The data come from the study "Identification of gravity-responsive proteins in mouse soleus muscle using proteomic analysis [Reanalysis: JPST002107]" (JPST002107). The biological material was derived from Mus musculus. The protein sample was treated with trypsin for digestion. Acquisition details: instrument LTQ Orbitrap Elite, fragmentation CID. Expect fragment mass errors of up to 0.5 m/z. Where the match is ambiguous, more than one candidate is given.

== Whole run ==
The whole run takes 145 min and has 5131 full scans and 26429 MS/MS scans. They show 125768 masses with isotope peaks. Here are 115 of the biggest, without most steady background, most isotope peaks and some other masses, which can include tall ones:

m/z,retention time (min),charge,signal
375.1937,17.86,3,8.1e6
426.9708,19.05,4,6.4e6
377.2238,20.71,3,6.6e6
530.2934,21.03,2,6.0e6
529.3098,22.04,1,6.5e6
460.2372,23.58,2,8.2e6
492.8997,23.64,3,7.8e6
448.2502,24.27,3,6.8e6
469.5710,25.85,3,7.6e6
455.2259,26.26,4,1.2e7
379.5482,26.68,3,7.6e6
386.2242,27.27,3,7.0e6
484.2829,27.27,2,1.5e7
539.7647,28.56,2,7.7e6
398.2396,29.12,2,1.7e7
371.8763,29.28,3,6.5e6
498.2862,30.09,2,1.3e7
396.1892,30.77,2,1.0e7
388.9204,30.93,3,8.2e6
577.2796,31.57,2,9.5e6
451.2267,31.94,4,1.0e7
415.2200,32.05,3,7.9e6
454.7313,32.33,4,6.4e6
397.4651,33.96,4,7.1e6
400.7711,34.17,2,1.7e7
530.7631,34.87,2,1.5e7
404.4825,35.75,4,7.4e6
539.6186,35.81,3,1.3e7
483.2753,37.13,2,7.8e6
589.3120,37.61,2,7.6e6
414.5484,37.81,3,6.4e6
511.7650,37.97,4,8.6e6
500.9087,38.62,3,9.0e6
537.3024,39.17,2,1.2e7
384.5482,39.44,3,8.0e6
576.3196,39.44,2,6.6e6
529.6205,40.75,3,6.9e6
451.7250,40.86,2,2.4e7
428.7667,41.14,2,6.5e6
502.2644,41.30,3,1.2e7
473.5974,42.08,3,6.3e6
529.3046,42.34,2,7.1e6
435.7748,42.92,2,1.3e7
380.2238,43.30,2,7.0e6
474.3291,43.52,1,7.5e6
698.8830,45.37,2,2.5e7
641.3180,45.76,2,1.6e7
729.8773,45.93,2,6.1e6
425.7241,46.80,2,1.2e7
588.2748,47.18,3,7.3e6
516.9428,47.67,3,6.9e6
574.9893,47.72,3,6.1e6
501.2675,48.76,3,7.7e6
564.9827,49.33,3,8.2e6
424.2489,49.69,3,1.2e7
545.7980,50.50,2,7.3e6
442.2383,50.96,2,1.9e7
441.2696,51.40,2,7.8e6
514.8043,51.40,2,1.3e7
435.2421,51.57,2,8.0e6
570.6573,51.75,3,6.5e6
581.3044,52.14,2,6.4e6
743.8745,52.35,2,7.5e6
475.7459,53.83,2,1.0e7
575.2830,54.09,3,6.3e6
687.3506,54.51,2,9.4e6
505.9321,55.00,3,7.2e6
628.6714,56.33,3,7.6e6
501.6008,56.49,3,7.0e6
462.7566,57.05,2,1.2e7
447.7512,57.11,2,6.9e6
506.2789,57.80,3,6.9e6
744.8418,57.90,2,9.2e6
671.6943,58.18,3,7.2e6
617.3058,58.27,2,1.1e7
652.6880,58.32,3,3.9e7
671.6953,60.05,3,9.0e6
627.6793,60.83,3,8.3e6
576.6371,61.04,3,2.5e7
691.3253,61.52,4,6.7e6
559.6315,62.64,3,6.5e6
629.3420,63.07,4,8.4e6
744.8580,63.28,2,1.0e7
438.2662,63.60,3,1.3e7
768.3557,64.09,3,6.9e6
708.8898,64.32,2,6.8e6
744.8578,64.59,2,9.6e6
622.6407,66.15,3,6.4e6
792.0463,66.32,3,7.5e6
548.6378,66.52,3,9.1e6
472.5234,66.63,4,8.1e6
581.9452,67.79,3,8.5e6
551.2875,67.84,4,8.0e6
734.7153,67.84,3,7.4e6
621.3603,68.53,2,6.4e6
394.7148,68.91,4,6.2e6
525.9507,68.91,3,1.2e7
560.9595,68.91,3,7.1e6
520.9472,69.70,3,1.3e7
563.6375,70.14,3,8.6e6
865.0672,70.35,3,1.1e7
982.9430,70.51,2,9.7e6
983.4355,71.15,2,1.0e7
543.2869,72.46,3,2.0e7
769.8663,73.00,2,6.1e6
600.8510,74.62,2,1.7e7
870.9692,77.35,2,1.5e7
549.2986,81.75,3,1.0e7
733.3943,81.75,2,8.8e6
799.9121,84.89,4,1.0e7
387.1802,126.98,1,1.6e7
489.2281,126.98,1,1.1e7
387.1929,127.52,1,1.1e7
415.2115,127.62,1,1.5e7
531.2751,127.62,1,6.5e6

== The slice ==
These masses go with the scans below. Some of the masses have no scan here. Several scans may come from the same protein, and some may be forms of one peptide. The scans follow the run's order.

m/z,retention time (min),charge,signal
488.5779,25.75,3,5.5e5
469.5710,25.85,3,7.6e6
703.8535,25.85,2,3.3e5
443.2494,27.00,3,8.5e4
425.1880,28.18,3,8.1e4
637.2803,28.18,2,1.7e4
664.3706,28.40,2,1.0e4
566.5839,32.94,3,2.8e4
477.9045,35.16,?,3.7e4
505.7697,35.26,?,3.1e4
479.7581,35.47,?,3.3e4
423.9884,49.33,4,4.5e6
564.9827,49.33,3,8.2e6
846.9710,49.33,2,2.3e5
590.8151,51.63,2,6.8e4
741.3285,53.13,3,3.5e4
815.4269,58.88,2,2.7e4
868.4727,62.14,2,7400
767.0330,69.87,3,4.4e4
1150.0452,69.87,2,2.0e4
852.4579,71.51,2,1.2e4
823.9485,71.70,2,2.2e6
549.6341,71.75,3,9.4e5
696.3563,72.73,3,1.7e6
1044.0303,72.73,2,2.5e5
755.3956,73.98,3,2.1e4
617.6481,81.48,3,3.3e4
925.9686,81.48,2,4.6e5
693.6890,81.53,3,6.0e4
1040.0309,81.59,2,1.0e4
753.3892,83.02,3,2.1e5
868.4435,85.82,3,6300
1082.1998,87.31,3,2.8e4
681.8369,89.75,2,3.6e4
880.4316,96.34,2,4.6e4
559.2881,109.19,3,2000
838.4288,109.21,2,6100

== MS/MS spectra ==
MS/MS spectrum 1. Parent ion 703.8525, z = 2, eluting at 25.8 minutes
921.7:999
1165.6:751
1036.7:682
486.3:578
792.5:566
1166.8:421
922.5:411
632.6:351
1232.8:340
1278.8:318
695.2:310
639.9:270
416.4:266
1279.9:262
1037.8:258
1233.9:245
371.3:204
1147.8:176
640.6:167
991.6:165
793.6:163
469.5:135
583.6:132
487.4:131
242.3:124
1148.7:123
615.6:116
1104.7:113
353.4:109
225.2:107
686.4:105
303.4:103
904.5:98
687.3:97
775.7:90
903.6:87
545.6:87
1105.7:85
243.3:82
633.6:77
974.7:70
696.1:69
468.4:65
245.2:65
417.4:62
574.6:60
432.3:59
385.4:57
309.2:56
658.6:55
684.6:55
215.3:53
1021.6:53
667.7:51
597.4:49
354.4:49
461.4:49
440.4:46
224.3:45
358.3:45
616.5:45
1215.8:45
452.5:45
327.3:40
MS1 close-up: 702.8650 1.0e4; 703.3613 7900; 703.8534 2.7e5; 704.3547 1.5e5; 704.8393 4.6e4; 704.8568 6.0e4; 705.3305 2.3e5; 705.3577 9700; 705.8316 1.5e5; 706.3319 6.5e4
Plausible peptides: {"KLEDEC[Carbamidomethyl]SELKR": "firm, 99%"}
Interpreted peaks: b2-H2O 224.3; b2-NH3 225.2; b2 242.3; y2 303.4; b3-H2O 353.4; b3 371.3; y3 416.4; y3 isotope 417.4; y7-H2O²⁺ 452.5; y7²⁺ 461.4; b4-H2O 468.4; b4-NH3 469.5; b4 486.3; b4 isotope 487.4; y4 545.6; y9²⁺ 583.6; b5-H2O 597.4; b5 or y5-NH3 615.6; y5 632.6; y5 isotope 633.6; y10²⁺ 639.9; precursor-H2O²⁺ 695.2; b6 or y6-NH3 775.7; y6 792.5; y6 isotope 793.6; y7-H2O 903.6; y7-NH3 904.5; y7 921.7; y7 isotope 922.5; b8-NH3 974.7; b8 991.6; y8 1036.7; y8 isotope 1037.8; b9 1104.7; b9 isotope 1105.7; y9 1165.6; y9 isotope 1166.8; b10-NH3 1215.8; b10 1232.8; b10 isotope 1233.9; y10 1278.8; y10 isotope 1279.9

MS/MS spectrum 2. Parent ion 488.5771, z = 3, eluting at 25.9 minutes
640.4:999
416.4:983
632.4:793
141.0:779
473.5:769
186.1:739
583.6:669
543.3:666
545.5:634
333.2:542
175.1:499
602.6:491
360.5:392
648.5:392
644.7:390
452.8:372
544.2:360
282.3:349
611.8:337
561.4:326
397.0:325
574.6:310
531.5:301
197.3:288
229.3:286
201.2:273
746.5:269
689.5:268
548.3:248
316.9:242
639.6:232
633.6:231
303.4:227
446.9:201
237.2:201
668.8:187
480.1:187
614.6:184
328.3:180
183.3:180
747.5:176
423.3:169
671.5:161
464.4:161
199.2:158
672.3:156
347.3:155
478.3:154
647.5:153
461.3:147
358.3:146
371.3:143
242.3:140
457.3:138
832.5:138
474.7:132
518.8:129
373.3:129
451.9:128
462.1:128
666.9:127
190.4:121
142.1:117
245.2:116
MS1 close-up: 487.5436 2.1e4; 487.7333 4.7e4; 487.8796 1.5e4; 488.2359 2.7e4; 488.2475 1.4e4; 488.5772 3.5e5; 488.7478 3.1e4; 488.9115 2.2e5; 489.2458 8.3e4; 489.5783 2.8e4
Plausible peptides: {"[Carbamidomethyl]-KLEDEC[Carbamidomethyl]SELKR": "tentative, 40%", "K[Carbamidomethyl]LEDEC[Carbamidomethyl]SELKR": "tentative, 40%"}
Localization is not certain.
Interpreted peaks for the first candidate: y1 175.1; b1 186.1; y2 303.4; y5²⁺ 316.9; y6²⁺ 397.0; y3 416.4; y7²⁺ 461.3; y8²⁺ 518.8; b4 543.3; y4 545.5; y9²⁺ 583.6; y5 632.4; y5 isotope 633.6; b6 832.5

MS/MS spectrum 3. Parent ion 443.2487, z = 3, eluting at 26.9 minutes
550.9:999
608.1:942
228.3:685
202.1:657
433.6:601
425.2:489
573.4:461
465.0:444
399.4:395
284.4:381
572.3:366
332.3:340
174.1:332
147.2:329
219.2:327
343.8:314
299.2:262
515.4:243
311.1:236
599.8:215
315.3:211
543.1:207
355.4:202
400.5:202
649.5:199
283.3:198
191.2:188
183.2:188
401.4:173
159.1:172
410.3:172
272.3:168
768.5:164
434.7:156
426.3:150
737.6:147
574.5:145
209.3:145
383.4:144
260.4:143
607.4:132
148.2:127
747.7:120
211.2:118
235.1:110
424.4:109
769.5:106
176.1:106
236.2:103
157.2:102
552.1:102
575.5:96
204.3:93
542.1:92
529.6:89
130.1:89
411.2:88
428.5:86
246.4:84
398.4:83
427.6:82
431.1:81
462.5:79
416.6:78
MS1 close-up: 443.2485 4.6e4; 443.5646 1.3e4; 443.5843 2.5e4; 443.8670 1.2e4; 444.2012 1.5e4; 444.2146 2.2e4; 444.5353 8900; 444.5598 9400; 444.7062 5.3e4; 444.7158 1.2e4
Plausible peptides: {"INATLETK[Carbamidomethyl]QPR": "tentative, 55%", "INATLE[Carbamidomethyl]TKQPR": "speculative, 20%"}
Localization is not certain.
Interpreted peaks for the first candidate: b2 228.3; y2 272.3; y5²⁺ 343.8; b4-NH3 or y3-NH3 383.4; y7²⁺ or b8²⁺ 465.0; y8²⁺ 515.4; y9²⁺ 550.9; y10²⁺ 608.1

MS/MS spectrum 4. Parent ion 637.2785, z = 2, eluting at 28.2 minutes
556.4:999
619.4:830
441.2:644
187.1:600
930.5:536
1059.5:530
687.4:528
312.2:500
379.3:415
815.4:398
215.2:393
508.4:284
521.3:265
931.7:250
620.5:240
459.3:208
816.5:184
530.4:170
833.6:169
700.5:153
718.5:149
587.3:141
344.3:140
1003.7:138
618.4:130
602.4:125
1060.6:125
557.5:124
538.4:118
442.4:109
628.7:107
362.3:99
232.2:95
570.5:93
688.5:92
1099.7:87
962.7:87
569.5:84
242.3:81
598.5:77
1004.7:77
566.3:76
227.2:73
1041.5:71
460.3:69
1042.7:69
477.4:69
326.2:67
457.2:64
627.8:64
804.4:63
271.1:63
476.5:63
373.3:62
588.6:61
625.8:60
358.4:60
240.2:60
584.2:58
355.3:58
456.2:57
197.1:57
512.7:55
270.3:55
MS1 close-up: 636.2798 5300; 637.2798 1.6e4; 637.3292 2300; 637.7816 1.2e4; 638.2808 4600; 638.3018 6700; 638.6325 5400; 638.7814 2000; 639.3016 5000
Plausible peptides: {"TLEDQMN[Deamidated]EHR": "firm, 99%"}
Interpreted peaks: a2 187.1; b2-H2O 197.1; b2 215.2; y2 312.2; b3-H2O 326.2; b3 344.3; y3 441.2; b4 459.3; b4 isotope 460.3; y8-H2O²⁺ 521.3; y8²⁺ 530.4; y4-H2O 538.4; y4 556.4; y4 isotope 557.5; b5 587.3; y5 687.4; y5 isotope 688.5; b6-H2O 700.5; b6 718.5; y6 815.4; y6 isotope 816.5; b7 833.6; y7 930.5; y8-H2O 1041.5; y8 1059.5; y8 isotope 1060.6

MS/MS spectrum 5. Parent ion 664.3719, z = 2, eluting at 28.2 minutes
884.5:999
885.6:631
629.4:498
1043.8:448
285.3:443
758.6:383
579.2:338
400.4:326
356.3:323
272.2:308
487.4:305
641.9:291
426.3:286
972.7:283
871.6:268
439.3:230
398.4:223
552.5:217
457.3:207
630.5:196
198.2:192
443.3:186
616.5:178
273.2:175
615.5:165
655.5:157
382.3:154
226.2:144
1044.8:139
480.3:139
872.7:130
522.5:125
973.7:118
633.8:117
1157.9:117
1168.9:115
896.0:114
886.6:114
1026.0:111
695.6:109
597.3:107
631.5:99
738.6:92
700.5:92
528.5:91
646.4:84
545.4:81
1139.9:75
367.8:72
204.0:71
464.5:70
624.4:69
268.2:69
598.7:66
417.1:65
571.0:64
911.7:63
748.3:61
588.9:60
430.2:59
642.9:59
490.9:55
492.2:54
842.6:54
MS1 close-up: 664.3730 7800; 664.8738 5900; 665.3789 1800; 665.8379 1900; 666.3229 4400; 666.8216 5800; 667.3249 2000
Plausible peptides: {"[Carbamidomethyl]-INATLETKQPR": "fair, 80%"}
Interpreted peaks: b2-NH3 268.2; y2 272.2; b2 285.3; b3 356.3; y3-H2O 382.3; y3 400.4; b4-H2O 439.3; b4 457.3; y9²⁺ 522.5; y4 528.5; b5-H2O 552.5; y5 629.4; y5 isotope 630.5; precursor-H2O²⁺ 655.5; y6 758.6; y7 871.6; y7 isotope 872.7; b8-NH3 911.7; y8 972.7; y8 isotope 973.7; y9 1043.8; y9 isotope 1044.8

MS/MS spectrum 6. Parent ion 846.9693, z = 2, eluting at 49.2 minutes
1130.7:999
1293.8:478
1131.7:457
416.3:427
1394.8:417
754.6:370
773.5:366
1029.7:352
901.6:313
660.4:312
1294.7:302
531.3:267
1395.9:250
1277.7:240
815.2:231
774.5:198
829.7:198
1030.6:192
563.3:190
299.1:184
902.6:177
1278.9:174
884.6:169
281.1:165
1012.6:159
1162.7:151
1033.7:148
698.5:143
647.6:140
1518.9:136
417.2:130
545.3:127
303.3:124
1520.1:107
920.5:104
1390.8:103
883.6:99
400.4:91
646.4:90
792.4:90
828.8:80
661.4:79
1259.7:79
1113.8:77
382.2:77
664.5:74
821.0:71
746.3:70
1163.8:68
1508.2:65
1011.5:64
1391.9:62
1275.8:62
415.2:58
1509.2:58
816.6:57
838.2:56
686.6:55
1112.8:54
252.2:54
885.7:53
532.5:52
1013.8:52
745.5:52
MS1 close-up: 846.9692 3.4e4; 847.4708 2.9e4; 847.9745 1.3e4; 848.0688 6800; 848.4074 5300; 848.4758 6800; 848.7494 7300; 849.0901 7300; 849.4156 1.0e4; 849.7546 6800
Plausible peptides: {"GKLTYTQQLEDLKR": "firm, 99%"}
Interpreted peaks: b3-H2O 281.1; b3 299.1; y2 303.3; b4-H2O 382.2; b4 400.4; y3 416.3; y3 isotope 417.2; y4 531.3; y4 isotope 532.5; b5-H2O 545.3; b5 563.3; b6-H2O 646.4; y10²⁺ 647.6; y5 660.4; y5 isotope 661.4; b6 664.5; y12-H2O²⁺ 745.5; y12²⁺ 754.6; y6 773.5; b7 792.4; precursor-H2O²⁺ 838.2; y7-H2O 883.6; y7-NH3 884.6; y7-NH3 isotope 885.7; y7 901.6; y7 isotope 902.6; b8 920.5; y8-H2O 1011.5; y8-NH3 1012.6; y8-NH3 isotope 1013.8; y8 1029.7; y8 isotope 1030.6; b9 1033.7; y9-H2O 1112.8; y9-NH3 1113.8; y9 1130.7; y9 isotope 1131.7; b10 1162.7; b10 isotope 1163.8; b11-H2O 1259.7; y10-H2O 1275.8; b11 1277.7; b11 isotope 1278.9; y10 1293.8; y10 isotope 1294.7; b12 1390.8; b12 isotope 1391.9; y11 1394.8; y11 isotope 1395.9; b13 1518.9; b13 isotope 1520.1

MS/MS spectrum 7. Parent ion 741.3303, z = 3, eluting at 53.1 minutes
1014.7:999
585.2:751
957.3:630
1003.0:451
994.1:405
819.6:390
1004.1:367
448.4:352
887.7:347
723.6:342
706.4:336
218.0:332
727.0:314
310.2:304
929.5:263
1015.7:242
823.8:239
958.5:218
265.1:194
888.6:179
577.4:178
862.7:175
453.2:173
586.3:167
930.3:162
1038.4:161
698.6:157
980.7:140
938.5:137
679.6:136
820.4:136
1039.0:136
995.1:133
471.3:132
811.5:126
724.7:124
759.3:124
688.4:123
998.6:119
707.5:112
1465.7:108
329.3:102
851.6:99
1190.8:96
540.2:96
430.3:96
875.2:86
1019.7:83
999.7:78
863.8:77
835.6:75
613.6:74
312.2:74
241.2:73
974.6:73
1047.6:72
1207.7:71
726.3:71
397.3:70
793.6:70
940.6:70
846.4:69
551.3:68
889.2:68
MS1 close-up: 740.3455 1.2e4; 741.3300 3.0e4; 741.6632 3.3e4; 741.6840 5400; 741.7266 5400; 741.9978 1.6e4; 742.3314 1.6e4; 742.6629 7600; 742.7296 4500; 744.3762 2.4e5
Plausible peptides: {"[Carbamidomethyl]-HDC[Carbamidomethyl]DLLREQYEEETEAK": "fair, 65%", "H[Carbamidomethyl]DC[Carbamidomethyl]DLLREQYEEETEAK": "speculative, 20%"}
Localization is not certain.
Interpreted peaks for the first candidate: y2 218.0; b2 310.2; y3-H2O 329.3; y4-H2O 430.3; y4 448.4; y5 577.4; b4 585.2; b4 isotope 586.3; y6-H2O 688.4; y6 706.4; y6 isotope 707.5; b11²⁺ 759.3; b6 811.5; y13²⁺ 819.6; b12²⁺ 823.8; y7 835.6; b13²⁺ 887.7; b14-H2O²⁺ 929.5; b14²⁺ 938.5; y15²⁺ 957.3; b15-H2O²⁺ 994.1; y8 998.6; y8 isotope 999.7; b15²⁺ 1003.0; y16²⁺ 1014.7; b16²⁺ 1038.4

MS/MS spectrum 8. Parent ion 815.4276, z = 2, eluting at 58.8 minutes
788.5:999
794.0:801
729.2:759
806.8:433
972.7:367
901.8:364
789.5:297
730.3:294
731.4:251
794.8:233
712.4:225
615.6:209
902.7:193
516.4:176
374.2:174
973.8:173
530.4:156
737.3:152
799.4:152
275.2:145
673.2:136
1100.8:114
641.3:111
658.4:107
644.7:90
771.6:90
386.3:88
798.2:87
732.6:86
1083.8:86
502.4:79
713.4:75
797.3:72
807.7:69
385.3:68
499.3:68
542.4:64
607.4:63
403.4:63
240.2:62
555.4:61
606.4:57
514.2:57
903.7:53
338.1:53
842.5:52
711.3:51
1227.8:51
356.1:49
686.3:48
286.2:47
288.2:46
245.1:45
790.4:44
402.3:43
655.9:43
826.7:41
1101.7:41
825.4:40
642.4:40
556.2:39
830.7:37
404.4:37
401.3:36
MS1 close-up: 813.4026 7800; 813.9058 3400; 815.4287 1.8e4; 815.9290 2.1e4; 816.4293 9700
Plausible peptides: {"[Carbamyl]-IEDEQALGSQLQKK": "good, 85%"}
Interpreted peaks: y2 275.2; b2 286.2; y3-H2O 385.3; b3 401.3; y3 403.4; a4 502.4; y4 516.4; b4 530.4; y11²⁺ 615.6; b5-NH3 641.3; b5-NH3 isotope 642.4; y5 644.7; b5 658.4; y12²⁺ 673.2; b6-H2O 711.3; b6-NH3 712.4; b6 729.2; b6 isotope 730.3; y13²⁺ 737.3; y7-NH3 771.6; y7 788.5; y7 isotope 789.5; precursor-H2O²⁺ 806.8; b7-NH3 825.4; b7 842.5; y8 901.8; y8 isotope 902.7; y9 972.7; y9 isotope 973.8; y10-NH3 1083.8; y10 1100.8; y10 isotope 1101.7; b11 1227.8

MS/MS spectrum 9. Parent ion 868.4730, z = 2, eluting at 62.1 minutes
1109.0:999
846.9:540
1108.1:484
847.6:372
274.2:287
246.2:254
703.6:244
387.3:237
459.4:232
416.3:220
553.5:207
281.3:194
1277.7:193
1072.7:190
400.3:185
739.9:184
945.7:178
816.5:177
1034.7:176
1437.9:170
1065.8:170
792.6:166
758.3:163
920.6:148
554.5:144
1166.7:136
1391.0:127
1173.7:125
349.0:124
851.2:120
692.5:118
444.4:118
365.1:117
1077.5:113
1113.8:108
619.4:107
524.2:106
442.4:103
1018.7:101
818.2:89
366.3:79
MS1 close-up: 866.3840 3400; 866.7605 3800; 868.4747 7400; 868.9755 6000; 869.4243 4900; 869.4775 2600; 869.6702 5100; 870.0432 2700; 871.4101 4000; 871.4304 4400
Against scan 6, this peptide measures about 43.01 Da heavier. Recurring here: scan 6's b4, b7, b8 and b11. Shifted by that mass: scan 6's y3 to 459.4, y5 to 703.6, y6 to 816.5, y8 to 1072.7, y9 to 1173.7.
Plausible peptides: {"GKLTYTQQLEDLK[Carbamyl]R": "good, 90%"}
Interpreted peaks: b3-H2O 281.3; b4 400.3; y3-NH3 442.4; y3 459.4; y5 703.6; b7 792.6; y6 816.5; b8 920.6; y8 1072.7; y9 1173.7; b11 1277.7; y11 1437.9

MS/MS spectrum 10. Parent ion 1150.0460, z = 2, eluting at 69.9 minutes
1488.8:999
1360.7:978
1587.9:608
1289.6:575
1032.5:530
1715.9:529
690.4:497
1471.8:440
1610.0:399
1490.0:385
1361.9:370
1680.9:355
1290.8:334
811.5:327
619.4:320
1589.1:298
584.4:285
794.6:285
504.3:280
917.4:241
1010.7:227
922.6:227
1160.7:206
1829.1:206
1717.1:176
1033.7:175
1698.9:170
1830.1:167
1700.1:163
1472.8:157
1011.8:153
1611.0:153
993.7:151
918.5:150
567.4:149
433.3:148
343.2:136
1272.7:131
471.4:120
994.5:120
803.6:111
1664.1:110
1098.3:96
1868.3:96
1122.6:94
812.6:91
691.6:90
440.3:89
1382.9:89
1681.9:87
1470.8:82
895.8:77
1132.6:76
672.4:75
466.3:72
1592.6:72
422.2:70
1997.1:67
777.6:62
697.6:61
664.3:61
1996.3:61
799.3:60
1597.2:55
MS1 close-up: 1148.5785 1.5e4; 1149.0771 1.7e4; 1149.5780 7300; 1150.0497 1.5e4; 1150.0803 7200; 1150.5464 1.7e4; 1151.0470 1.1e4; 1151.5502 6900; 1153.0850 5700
Plausible peptides: {"NDLQLQVQAEQDNLADAEER": "firm, 99%"}
Interpreted peaks: b3 343.2; y3 433.3; b4 471.4; y4 504.3; b5-NH3 567.4; b5 584.4; y5 619.4; y6-H2O 672.4; y6 690.4; y6 isotope 691.6; b7-NH3 or y14²⁺ 794.6; y7 803.6; b7 811.5; b7 isotope 812.6; b8-NH3 922.6; b9-NH3 993.7; b9-NH3 isotope 994.5; b9 1010.7; b9 isotope 1011.8; y9 1032.5; b10-NH3 1122.6; y10 1160.7; y11-NH3 1272.7; y11 1289.6; y11 isotope 1290.8; y12 1360.7; y12 isotope 1361.9; b12 1382.9; y13-H2O 1470.8; y13 1488.8; y13 isotope 1490.0; y14 1587.9; y14 isotope 1589.1; b14 1610.0; b14 isotope 1611.0; b15 1680.9; b15 isotope 1681.9; y15-NH3 1698.9; y15-NH3 isotope 1700.1; y15 1715.9; y16 1829.1; y16 isotope 1830.1

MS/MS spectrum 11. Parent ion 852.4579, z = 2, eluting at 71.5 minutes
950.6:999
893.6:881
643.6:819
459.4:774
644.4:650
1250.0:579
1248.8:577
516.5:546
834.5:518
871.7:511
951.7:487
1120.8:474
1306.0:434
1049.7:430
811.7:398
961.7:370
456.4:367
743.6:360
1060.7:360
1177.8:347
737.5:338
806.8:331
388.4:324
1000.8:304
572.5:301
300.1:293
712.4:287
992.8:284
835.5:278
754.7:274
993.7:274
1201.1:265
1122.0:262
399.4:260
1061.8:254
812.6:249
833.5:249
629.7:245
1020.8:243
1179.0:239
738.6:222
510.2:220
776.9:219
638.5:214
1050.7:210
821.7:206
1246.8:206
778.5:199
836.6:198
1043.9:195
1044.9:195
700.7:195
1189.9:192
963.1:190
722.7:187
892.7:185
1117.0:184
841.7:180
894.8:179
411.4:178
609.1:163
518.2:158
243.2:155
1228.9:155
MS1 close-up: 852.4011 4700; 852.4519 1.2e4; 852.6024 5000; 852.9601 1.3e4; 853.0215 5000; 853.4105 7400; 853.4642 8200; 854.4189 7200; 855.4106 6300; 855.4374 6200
Plausible peptides: {"[Carbamidomethyl]-GQNVQQVSYAIGALAK": "speculative, 30%"}
Interpreted peaks: b2 243.2; b4 456.4; y5 459.4; y6 572.5; y7 643.6; b6 712.4; y14-H2O²⁺ 722.7; y8 806.8; b7 811.7; b7 isotope 812.6; y9 893.6; y9 isotope 894.8; y10 992.8; y11 1120.8; y11 isotope 1122.0; y12 1248.8

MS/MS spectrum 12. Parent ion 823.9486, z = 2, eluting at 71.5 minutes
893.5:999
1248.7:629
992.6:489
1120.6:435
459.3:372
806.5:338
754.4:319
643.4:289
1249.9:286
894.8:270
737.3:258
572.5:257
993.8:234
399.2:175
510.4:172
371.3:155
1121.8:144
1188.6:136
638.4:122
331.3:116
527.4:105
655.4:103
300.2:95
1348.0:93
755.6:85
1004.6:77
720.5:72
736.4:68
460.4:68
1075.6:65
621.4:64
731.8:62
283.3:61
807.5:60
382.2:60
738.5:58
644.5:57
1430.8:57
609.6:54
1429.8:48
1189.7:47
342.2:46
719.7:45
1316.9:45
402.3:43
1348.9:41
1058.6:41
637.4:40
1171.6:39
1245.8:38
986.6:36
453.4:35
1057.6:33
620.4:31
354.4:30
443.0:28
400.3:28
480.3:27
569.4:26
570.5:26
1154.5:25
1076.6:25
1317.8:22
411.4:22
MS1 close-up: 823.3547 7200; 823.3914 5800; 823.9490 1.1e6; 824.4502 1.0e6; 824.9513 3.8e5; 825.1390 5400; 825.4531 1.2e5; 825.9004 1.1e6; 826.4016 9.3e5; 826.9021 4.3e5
Plausible peptides: {"GQNVQQVSYAIGALAK": "firm, 99%"}
Interpreted peaks: b3 300.2; y3 331.3; a4 371.3; b4-NH3 382.2; b4 399.2; b4 isotope 400.3; y4 402.3; y5 459.3; y5 isotope 460.4; b5 527.4; y6 572.5; b6-H2O 637.4; b6-NH3 638.4; y7 643.4; y7 isotope 644.5; b6 655.4; b7-H2O 736.4; b7-NH3 737.3; b7 754.4; y8 806.5; y8 isotope 807.5; y9 893.5; b9-H2O 986.6; y10 992.6; y10 isotope 993.8; b9 1004.6; b10-H2O 1057.6; b10-NH3 1058.6; b10 1075.6; b10 isotope 1076.6; y11 1120.6; y11 isotope 1121.8; b11-NH3 1171.6; b11 1188.6; b11 isotope 1189.7; b12 1245.8; y12 1248.7; y13 1348.0; y13 isotope 1348.9; b14 1429.8

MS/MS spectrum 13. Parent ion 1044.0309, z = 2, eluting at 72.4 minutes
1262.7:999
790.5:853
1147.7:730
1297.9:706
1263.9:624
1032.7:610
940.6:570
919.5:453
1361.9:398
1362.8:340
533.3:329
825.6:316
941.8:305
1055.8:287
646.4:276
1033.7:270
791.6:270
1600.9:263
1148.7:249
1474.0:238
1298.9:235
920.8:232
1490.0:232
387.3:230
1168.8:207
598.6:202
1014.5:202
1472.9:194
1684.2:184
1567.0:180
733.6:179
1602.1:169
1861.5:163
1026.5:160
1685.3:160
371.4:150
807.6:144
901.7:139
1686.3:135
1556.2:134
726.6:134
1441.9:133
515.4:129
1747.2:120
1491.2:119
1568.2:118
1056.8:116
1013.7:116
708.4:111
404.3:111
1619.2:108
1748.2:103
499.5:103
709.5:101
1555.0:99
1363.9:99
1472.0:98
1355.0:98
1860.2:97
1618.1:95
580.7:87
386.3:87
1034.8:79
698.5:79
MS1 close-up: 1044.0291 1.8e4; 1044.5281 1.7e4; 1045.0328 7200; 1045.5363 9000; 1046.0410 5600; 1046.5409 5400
Plausible peptides: {"VKLEQQVDDLEGSLEQEK": "firm, 99%"}
Interpreted peaks: y3-H2O 386.3; y3-NH3 387.3; y3 404.3; y4-H2O 515.4; y4 533.3; b5-H2O 580.7; b5 598.6; y5 646.4; a6 698.5; b6-H2O 708.4; b6 726.6; y6 733.6; y7 790.5; y7 isotope 791.6; b7-H2O 807.6; b7 825.6; y8 919.5; b8 940.6; b8 isotope 941.8; y9 1032.7; y9 isotope 1033.7; b9 1055.8; b9 isotope 1056.8; y10 1147.7; y10 isotope 1148.7; b10 1168.8; y11 1262.7; b11 1297.9; b11 isotope 1298.9; b12 1355.0; y12 1361.9; y12 isotope 1362.8; b13 1441.9; y13-NH3 1472.9; y13 1490.0; y13 isotope 1491.2; b14 1555.0; y14-NH3 1600.9; y14-NH3 isotope 1602.1; y14 1618.1; y14 isotope 1619.2; b15 1684.2; b15 isotope 1685.3; y16 1860.2

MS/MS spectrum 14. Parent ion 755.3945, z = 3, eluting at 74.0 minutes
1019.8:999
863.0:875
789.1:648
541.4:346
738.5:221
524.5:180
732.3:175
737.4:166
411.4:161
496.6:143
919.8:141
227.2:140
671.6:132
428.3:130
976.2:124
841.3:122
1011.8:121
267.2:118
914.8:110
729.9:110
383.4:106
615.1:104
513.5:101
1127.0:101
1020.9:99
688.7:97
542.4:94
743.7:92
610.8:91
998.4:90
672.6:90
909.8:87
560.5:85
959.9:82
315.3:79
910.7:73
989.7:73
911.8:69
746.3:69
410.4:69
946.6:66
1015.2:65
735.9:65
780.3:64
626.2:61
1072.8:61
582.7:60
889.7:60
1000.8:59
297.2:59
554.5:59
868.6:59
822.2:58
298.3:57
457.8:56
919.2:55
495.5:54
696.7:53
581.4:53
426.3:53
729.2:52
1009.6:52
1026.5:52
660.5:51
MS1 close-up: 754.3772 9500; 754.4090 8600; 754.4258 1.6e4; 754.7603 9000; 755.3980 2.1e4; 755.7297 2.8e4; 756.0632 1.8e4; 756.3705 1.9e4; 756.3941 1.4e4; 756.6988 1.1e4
Plausible peptides: {"LLSNLFANYAGADAPADK[Carbamyl]GKGK": "speculative, 20%", "LLSNLFANYAGADAPADKGK[Carbamyl]GK": "speculative, 15%"}
Localization is not certain.
Interpreted peaks for the first candidate: b2 227.2; y3-NH3 315.3; b4 428.3; y9²⁺ 457.8; b5-NH3 524.5; b5 541.4; b5 isotope 542.4; y5 560.5; y13²⁺ 615.1; a6 660.5; y14²⁺ 696.7; y16²⁺ 789.1; y9 914.8; y18²⁺ 919.2; y19²⁺ 976.2; y20²⁺ 1019.8

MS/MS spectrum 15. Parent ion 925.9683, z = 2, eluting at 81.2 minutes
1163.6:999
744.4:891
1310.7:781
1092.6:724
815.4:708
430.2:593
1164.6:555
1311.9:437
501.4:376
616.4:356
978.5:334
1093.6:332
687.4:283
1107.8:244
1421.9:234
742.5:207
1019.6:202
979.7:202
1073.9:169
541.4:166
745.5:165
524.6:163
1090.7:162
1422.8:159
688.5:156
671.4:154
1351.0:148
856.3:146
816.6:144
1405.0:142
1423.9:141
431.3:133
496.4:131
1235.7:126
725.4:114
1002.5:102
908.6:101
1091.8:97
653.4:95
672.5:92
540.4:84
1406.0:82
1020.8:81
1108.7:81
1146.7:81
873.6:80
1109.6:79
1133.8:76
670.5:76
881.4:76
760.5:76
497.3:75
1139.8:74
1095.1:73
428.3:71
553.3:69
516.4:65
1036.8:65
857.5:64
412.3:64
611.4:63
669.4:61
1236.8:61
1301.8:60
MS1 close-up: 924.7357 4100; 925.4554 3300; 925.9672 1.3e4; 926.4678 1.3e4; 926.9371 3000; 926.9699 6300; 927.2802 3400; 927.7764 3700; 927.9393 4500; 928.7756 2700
Plausible peptides: {"LLSNLFANYAGADAPADK": "firm, 99%"}
Interpreted peaks: y4-H2O 412.3; b4 428.3; y4 430.2; y4 isotope 431.3; y5 501.4; b5 541.4; y6 616.4; y7-H2O 669.4; b6-H2O 670.5; b6-NH3 671.4; y7 687.4; b6 688.5; b7-NH3 742.5; y8 744.4; y8 isotope 745.5; y15-H2O²⁺ 760.5; y9 815.4; y9 isotope 816.6; b8 873.6; y10 978.5; y10 isotope 979.7; b9-NH3 1019.6; b9-NH3 isotope 1020.8; b9 1036.8; y11 1092.6; y11 isotope 1093.6; b10 1107.8; b10 isotope 1108.7; b11-H2O 1146.7; y12 1163.6; b12 1235.7; b12 isotope 1236.8; y13 1310.7; y13 isotope 1311.9; b14 1421.9; b14 isotope 1422.8

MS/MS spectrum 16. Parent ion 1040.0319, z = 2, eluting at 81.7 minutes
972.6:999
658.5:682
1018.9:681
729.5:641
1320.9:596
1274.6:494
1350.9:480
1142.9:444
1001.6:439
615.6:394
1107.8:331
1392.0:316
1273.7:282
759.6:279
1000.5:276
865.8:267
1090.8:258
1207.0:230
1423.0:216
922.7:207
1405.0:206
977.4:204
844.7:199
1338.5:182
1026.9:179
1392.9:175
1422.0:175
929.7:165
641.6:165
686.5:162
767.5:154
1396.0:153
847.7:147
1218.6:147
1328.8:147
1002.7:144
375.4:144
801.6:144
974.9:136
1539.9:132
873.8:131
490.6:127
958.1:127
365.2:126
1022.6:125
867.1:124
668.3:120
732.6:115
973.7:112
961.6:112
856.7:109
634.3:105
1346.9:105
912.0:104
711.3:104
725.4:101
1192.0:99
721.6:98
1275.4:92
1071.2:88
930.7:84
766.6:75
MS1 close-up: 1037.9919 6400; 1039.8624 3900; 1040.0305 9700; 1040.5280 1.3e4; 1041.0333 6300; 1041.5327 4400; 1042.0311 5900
Plausible peptides: {"LLSNLFANYAGADAPADK[Carbamyl]GK": "speculative, 35%"}
Interpreted peaks: y3 375.4; y4 490.6; y6-NH3 641.6; y6 658.5; y7 729.5; b7 759.6; y8 844.7; b8-NH3 856.7; b8 873.8; y10 972.6; y10 isotope 973.7; b9-H2O 1018.9; b10-NH3 1090.8; b10 1107.8; y12 1207.0; y13 1320.9; b13 1350.9; y14 1392.0; y14 isotope 1392.9; b14-NH3 1405.0; b14 1422.0

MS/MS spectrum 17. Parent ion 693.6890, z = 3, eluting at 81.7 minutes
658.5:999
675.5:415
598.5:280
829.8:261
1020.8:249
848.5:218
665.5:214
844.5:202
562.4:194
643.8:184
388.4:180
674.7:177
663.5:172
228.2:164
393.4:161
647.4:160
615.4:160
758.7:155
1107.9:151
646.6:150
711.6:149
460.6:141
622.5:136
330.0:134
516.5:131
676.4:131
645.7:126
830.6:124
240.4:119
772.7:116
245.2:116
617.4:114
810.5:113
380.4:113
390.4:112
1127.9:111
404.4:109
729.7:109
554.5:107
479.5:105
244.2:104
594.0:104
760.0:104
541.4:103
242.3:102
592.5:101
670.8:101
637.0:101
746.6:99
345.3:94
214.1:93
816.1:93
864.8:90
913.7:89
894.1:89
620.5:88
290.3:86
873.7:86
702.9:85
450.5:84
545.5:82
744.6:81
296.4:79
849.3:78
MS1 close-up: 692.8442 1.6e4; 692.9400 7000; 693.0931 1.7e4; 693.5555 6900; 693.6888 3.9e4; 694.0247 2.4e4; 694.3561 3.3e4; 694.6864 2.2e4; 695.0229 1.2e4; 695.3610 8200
Plausible peptides: {"LLSNLFANYAGADAPADK[Carbamyl]GK": "speculative, 35%"}
Interpreted peaks: b3-H2O 296.4; b5 541.4; b10²⁺ 554.5; y6 658.5; b13²⁺ 675.5; y7 729.7; b15²⁺ 760.0; y8 844.5; b8 873.7; b10 1107.9

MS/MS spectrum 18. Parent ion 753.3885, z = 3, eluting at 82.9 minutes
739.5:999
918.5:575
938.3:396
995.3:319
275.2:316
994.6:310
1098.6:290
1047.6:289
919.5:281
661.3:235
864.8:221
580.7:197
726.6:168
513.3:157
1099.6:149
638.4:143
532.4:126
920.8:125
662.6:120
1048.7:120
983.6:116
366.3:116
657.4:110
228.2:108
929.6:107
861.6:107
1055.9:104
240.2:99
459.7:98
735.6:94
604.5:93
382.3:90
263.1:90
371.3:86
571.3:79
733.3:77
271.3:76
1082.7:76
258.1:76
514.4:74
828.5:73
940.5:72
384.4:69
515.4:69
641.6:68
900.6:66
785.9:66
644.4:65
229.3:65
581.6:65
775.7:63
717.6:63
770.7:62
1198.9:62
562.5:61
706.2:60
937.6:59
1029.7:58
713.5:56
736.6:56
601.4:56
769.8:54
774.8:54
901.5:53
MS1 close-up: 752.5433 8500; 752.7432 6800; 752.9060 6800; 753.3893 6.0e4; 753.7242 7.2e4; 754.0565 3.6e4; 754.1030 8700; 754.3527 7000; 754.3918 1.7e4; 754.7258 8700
Plausible peptides: {"[Carbamyl]-VKLEQQVDDLEGSLEQEKK": "good, 85%"}
Interpreted peaks: b2 271.3; y2 275.2; b3-H2O 366.3; b3 384.4; y8²⁺ 459.7; b4 513.3; y4 532.4; y10²⁺ 580.7; y11²⁺ 638.4; y5-NH3 644.4; y5 661.3; y18³⁺ 706.2; y7 861.6; y8-H2O 900.6; y8 918.5; y8 isotope 919.5; y16²⁺ 938.3; b8 983.6; y17²⁺ 994.6; y9 1047.6; y9 isotope 1048.7; b9 1098.6; b9 isotope 1099.6

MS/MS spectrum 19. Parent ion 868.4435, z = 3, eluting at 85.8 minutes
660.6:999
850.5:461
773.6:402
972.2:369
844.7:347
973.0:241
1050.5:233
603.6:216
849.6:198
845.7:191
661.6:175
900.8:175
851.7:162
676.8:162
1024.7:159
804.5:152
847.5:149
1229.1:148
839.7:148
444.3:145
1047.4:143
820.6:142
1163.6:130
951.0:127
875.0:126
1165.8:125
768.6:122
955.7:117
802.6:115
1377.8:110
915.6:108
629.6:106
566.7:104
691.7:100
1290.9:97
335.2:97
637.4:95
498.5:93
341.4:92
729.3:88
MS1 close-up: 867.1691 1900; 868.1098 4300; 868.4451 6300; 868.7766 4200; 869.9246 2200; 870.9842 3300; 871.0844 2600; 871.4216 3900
Plausible peptides: {"DFELNALNARIEDEQALGSQLQK as its M+1 isotope": "tentative, 50%", "DFELN[Deamidated]ALNARIEDEQALGSQLQK": "speculative, 15%", "DFELNALNARIEDEQ[Deamidated]ALGSQLQK": "speculative, 10%"}
Interpreted peaks for the first candidate: y4-H2O 498.5; y5 603.6; b11²⁺ 629.6; y6 660.6; y6 isotope 661.6; y7 773.6; y8 844.7; y8 isotope 845.7; y16²⁺ 900.8; b16²⁺ 915.6; y9-NH3 955.7; b17²⁺ 972.2

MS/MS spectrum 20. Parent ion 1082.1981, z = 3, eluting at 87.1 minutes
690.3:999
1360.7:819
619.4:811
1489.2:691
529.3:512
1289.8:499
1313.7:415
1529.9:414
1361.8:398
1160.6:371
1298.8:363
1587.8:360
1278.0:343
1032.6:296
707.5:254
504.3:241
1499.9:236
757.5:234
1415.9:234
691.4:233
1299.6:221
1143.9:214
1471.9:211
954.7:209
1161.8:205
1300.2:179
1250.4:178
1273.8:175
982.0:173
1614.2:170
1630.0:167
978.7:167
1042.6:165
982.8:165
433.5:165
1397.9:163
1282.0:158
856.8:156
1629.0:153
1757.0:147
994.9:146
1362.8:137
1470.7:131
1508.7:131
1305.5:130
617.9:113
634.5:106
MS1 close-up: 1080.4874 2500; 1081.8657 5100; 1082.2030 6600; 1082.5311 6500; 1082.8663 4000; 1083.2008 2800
Plausible peptides: {"M[Oxidation]VSLLQEKNDLQ[Deamidated]LQVQAEQDNLADAEER": "speculative, 20%", "M[Oxidation]VSLLQEKNDLQLQ[Deamidated]VQAEQDNLADAEER": "speculative, 20%", "M[Oxidation]VSLLQEKN[Deamidated]DLQLQVQAEQDNLADAEER": "speculative, 15%", "M[Oxidation]VSLLQEKNDLQLQVQAEQDNLADAEER as its M+1 isotope": "speculative, 15%"}
Interpreted peaks for the first candidate: y4 504.3; y5 619.4; y6 690.3; y6 isotope 691.4; b17²⁺ 978.7; y9 1032.6; b9-NH3 1042.6; y10 1160.6; y10 isotope 1161.8; b22²⁺ 1278.0; y11 1289.8; b23²⁺ 1313.7; y12 1360.7; y12 isotope 1361.8; b25-H2O²⁺ 1397.9; y26²⁺ 1499.9; b13 1529.9; y14 1587.8; b15 1757.0

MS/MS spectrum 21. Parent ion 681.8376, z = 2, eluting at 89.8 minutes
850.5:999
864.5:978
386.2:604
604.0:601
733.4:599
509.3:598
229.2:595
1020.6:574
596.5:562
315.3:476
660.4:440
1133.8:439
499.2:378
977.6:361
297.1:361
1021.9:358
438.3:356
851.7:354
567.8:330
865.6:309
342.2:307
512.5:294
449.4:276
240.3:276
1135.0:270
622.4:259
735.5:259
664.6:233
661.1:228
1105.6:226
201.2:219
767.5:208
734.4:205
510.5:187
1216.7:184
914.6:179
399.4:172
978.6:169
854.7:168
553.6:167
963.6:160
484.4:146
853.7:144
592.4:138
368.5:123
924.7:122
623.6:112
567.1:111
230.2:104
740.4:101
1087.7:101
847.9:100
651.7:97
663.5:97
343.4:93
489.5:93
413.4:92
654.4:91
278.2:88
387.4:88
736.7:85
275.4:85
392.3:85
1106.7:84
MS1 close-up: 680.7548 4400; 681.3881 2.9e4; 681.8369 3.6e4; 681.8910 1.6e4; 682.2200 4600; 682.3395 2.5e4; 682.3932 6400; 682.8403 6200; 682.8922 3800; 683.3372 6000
Plausible peptides: {"[Carbamyl]-LTGAIMHFGNMK": "good, 90%"}
Interpreted peaks: b2-H2O 240.3; y2 278.2; b3-H2O 297.1; b3 315.3; b4-H2O 368.5; b4 386.2; b4 isotope 387.4; y3 392.3; y4 449.4; y8²⁺ 489.5; b5 499.2; y10²⁺ 553.6; y5 596.5; y11²⁺ 604.0; y6 733.4; y6 isotope 734.4; b7 767.5; y7 864.5; y7 isotope 865.6; b8 914.6; y8 977.6; y8 isotope 978.6; y10 1105.6; y10 isotope 1106.7; b11 1216.7

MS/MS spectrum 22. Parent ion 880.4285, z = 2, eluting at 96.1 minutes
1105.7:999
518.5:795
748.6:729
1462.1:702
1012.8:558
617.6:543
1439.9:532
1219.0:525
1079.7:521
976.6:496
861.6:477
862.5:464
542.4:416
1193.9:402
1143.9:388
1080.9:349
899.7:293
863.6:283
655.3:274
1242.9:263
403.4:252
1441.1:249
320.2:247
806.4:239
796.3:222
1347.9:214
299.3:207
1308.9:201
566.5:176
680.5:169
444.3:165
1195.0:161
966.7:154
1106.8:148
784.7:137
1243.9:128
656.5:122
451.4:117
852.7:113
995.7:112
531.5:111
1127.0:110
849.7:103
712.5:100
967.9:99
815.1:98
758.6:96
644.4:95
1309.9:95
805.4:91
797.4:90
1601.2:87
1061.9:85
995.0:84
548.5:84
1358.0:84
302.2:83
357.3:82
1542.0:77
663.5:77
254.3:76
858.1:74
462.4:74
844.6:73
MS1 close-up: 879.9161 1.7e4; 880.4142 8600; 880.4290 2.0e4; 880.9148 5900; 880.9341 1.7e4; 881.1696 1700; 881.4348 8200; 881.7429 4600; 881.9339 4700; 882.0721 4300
Plausible peptides: {"[Carbamidomethyl]-LQNEIEDLMVDVER": "fair, 65%"}
Interpreted peaks: b2 299.3; y3 403.4; y4 518.5; b4 542.4; y5 617.6; b5 655.3; b5 isotope 656.5; y6 748.6; b6 784.7; y7-NH3 844.6; y7 861.6; b7 899.7; y8 976.6; b8-NH3 995.7; b8 1012.8; y9 1105.7; y9 isotope 1106.8; b9 1143.9; y10 1219.0; b10 1242.9; b10 isotope 1243.9; y11 1347.9; b11 1358.0; b12-NH3 1439.9; b12-NH3 isotope 1441.1; y12 1462.1

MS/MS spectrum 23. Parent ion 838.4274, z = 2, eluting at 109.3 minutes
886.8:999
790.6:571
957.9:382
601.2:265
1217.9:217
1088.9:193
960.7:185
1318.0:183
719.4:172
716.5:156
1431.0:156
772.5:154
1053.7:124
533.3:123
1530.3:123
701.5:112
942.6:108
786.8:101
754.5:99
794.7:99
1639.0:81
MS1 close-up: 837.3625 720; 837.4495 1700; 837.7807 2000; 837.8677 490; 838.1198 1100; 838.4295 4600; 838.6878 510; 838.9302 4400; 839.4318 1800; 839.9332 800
Plausible peptides: {"N[Deamidated]LTEEMAGLDEIIVK": "firm, 98%"}
Interpreted peaks: b6-H2O 701.5; y6 716.5; b6 719.4; b7-H2O 772.5; b7 790.6; y8 886.8; b9-H2O 942.6; y9 957.9; b9 960.7; y10 1088.9; y11 1217.9; b12 1318.0; b13 1431.0

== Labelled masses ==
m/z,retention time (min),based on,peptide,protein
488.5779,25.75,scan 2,[Carbamidomethyl]-KLEDEC[Carbamidomethyl]SELKR (site uncertain),Myh7
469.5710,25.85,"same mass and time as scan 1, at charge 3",KLEDEC[Carbamidomethyl]SELKR,Myh7
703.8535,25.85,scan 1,KLEDEC[Carbamidomethyl]SELKR,Myh7
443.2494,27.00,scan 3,INATLETK[Carbamidomethyl]QPR (uncertain),"Myh7 (or a close relative), if the peptide is right"
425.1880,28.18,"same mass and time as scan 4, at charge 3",TLEDQMN[Deamidated]EHR,Myh7
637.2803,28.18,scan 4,TLEDQMN[Deamidated]EHR,Myh7
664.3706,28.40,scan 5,[Carbamidomethyl]-INATLETKQPR (uncertain),"Myh7 (or a close relative), if the peptide is right"
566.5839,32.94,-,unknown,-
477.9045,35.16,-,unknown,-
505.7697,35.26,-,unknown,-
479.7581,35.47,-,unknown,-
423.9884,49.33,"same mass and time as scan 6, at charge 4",GKLTYTQQLEDLKR,Myh7
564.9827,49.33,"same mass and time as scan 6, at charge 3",GKLTYTQQLEDLKR,Myh7
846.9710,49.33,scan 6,GKLTYTQQLEDLKR,Myh7
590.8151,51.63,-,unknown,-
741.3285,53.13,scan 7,[Carbamidomethyl]-HDC[Carbamidomethyl]DLLREQYEEETEAK (site uncertain),Myh7
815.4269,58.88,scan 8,[Carbamyl]-IEDEQALGSQLQKK,Myh7
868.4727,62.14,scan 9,GKLTYTQQLEDLK[Carbamyl]R,Myh7
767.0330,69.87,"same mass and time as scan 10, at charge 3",NDLQLQVQAEQDNLADAEER,Myh7
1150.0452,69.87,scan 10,NDLQLQVQAEQDNLADAEER,Myh7
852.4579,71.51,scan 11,[Carbamidomethyl]-GQNVQQVSYAIGALAK (only a guess),"Myh7, if the peptide is right"
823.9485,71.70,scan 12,GQNVQQVSYAIGALAK,Myh7
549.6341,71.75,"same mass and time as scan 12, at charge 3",GQNVQQVSYAIGALAK,Myh7
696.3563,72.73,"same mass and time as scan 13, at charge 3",VKLEQQVDDLEGSLEQEK,Myh7 (or a close relative)
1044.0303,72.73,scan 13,VKLEQQVDDLEGSLEQEK,Myh7 (or a close relative)
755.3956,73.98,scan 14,LLSNLFANYAGADAPADK[Carbamyl]GKGK (only a guess),"Myh7, if the peptide is right"
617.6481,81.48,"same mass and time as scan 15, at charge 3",LLSNLFANYAGADAPADK,Myh7
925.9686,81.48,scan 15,LLSNLFANYAGADAPADK,Myh7
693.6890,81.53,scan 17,LLSNLFANYAGADAPADK[Carbamyl]GK (only a guess),"Myh7, if the peptide is right"
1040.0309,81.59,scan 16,LLSNLFANYAGADAPADK[Carbamyl]GK (only a guess),"Myh7, if the peptide is right"
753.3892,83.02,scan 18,[Carbamyl]-VKLEQQVDDLEGSLEQEKK,Myh7 (or a close relative)
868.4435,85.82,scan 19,DFELNALNARIEDEQALGSQLQK as its M+1 isotope (uncertain),"Myh7, if the peptide is right"
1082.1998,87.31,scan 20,M[Oxidation]VSLLQEKNDLQ[Deamidated]LQVQAEQDNLADAEER (only a guess),"Myh7, if the peptide is right"
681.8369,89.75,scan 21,[Carbamyl]-LTGAIMHFGNMK,Myh7
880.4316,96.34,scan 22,[Carbamidomethyl]-LQNEIEDLMVDVER (uncertain),"Myh7 (or a close relative), if the peptide is right"
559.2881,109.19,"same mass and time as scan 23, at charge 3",N[Deamidated]LTEEMAGLDEIIVK,Myh7
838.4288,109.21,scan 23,N[Deamidated]LTEEMAGLDEIIVK,Myh7

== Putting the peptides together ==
- Scans 1, 2, 4, 6, 7, 8, 9, 10, 12, 13, 15, 18, 21 and 23: 12 peptides of Myosin-7 (Myh7, Q91Z83). These scans cover residues 352-363, 414-429, 616-633, 885-904, 942-952, 977-991, 1025-1043, 1094-1107, 1251-1260, 1304-1317 and 1338-1354 of its 1935 residues. 2 of the peptides could also come from a close relative. Scans 3, 5, 11, 14, 16, 17, 19, 20 and 22 may belong here too.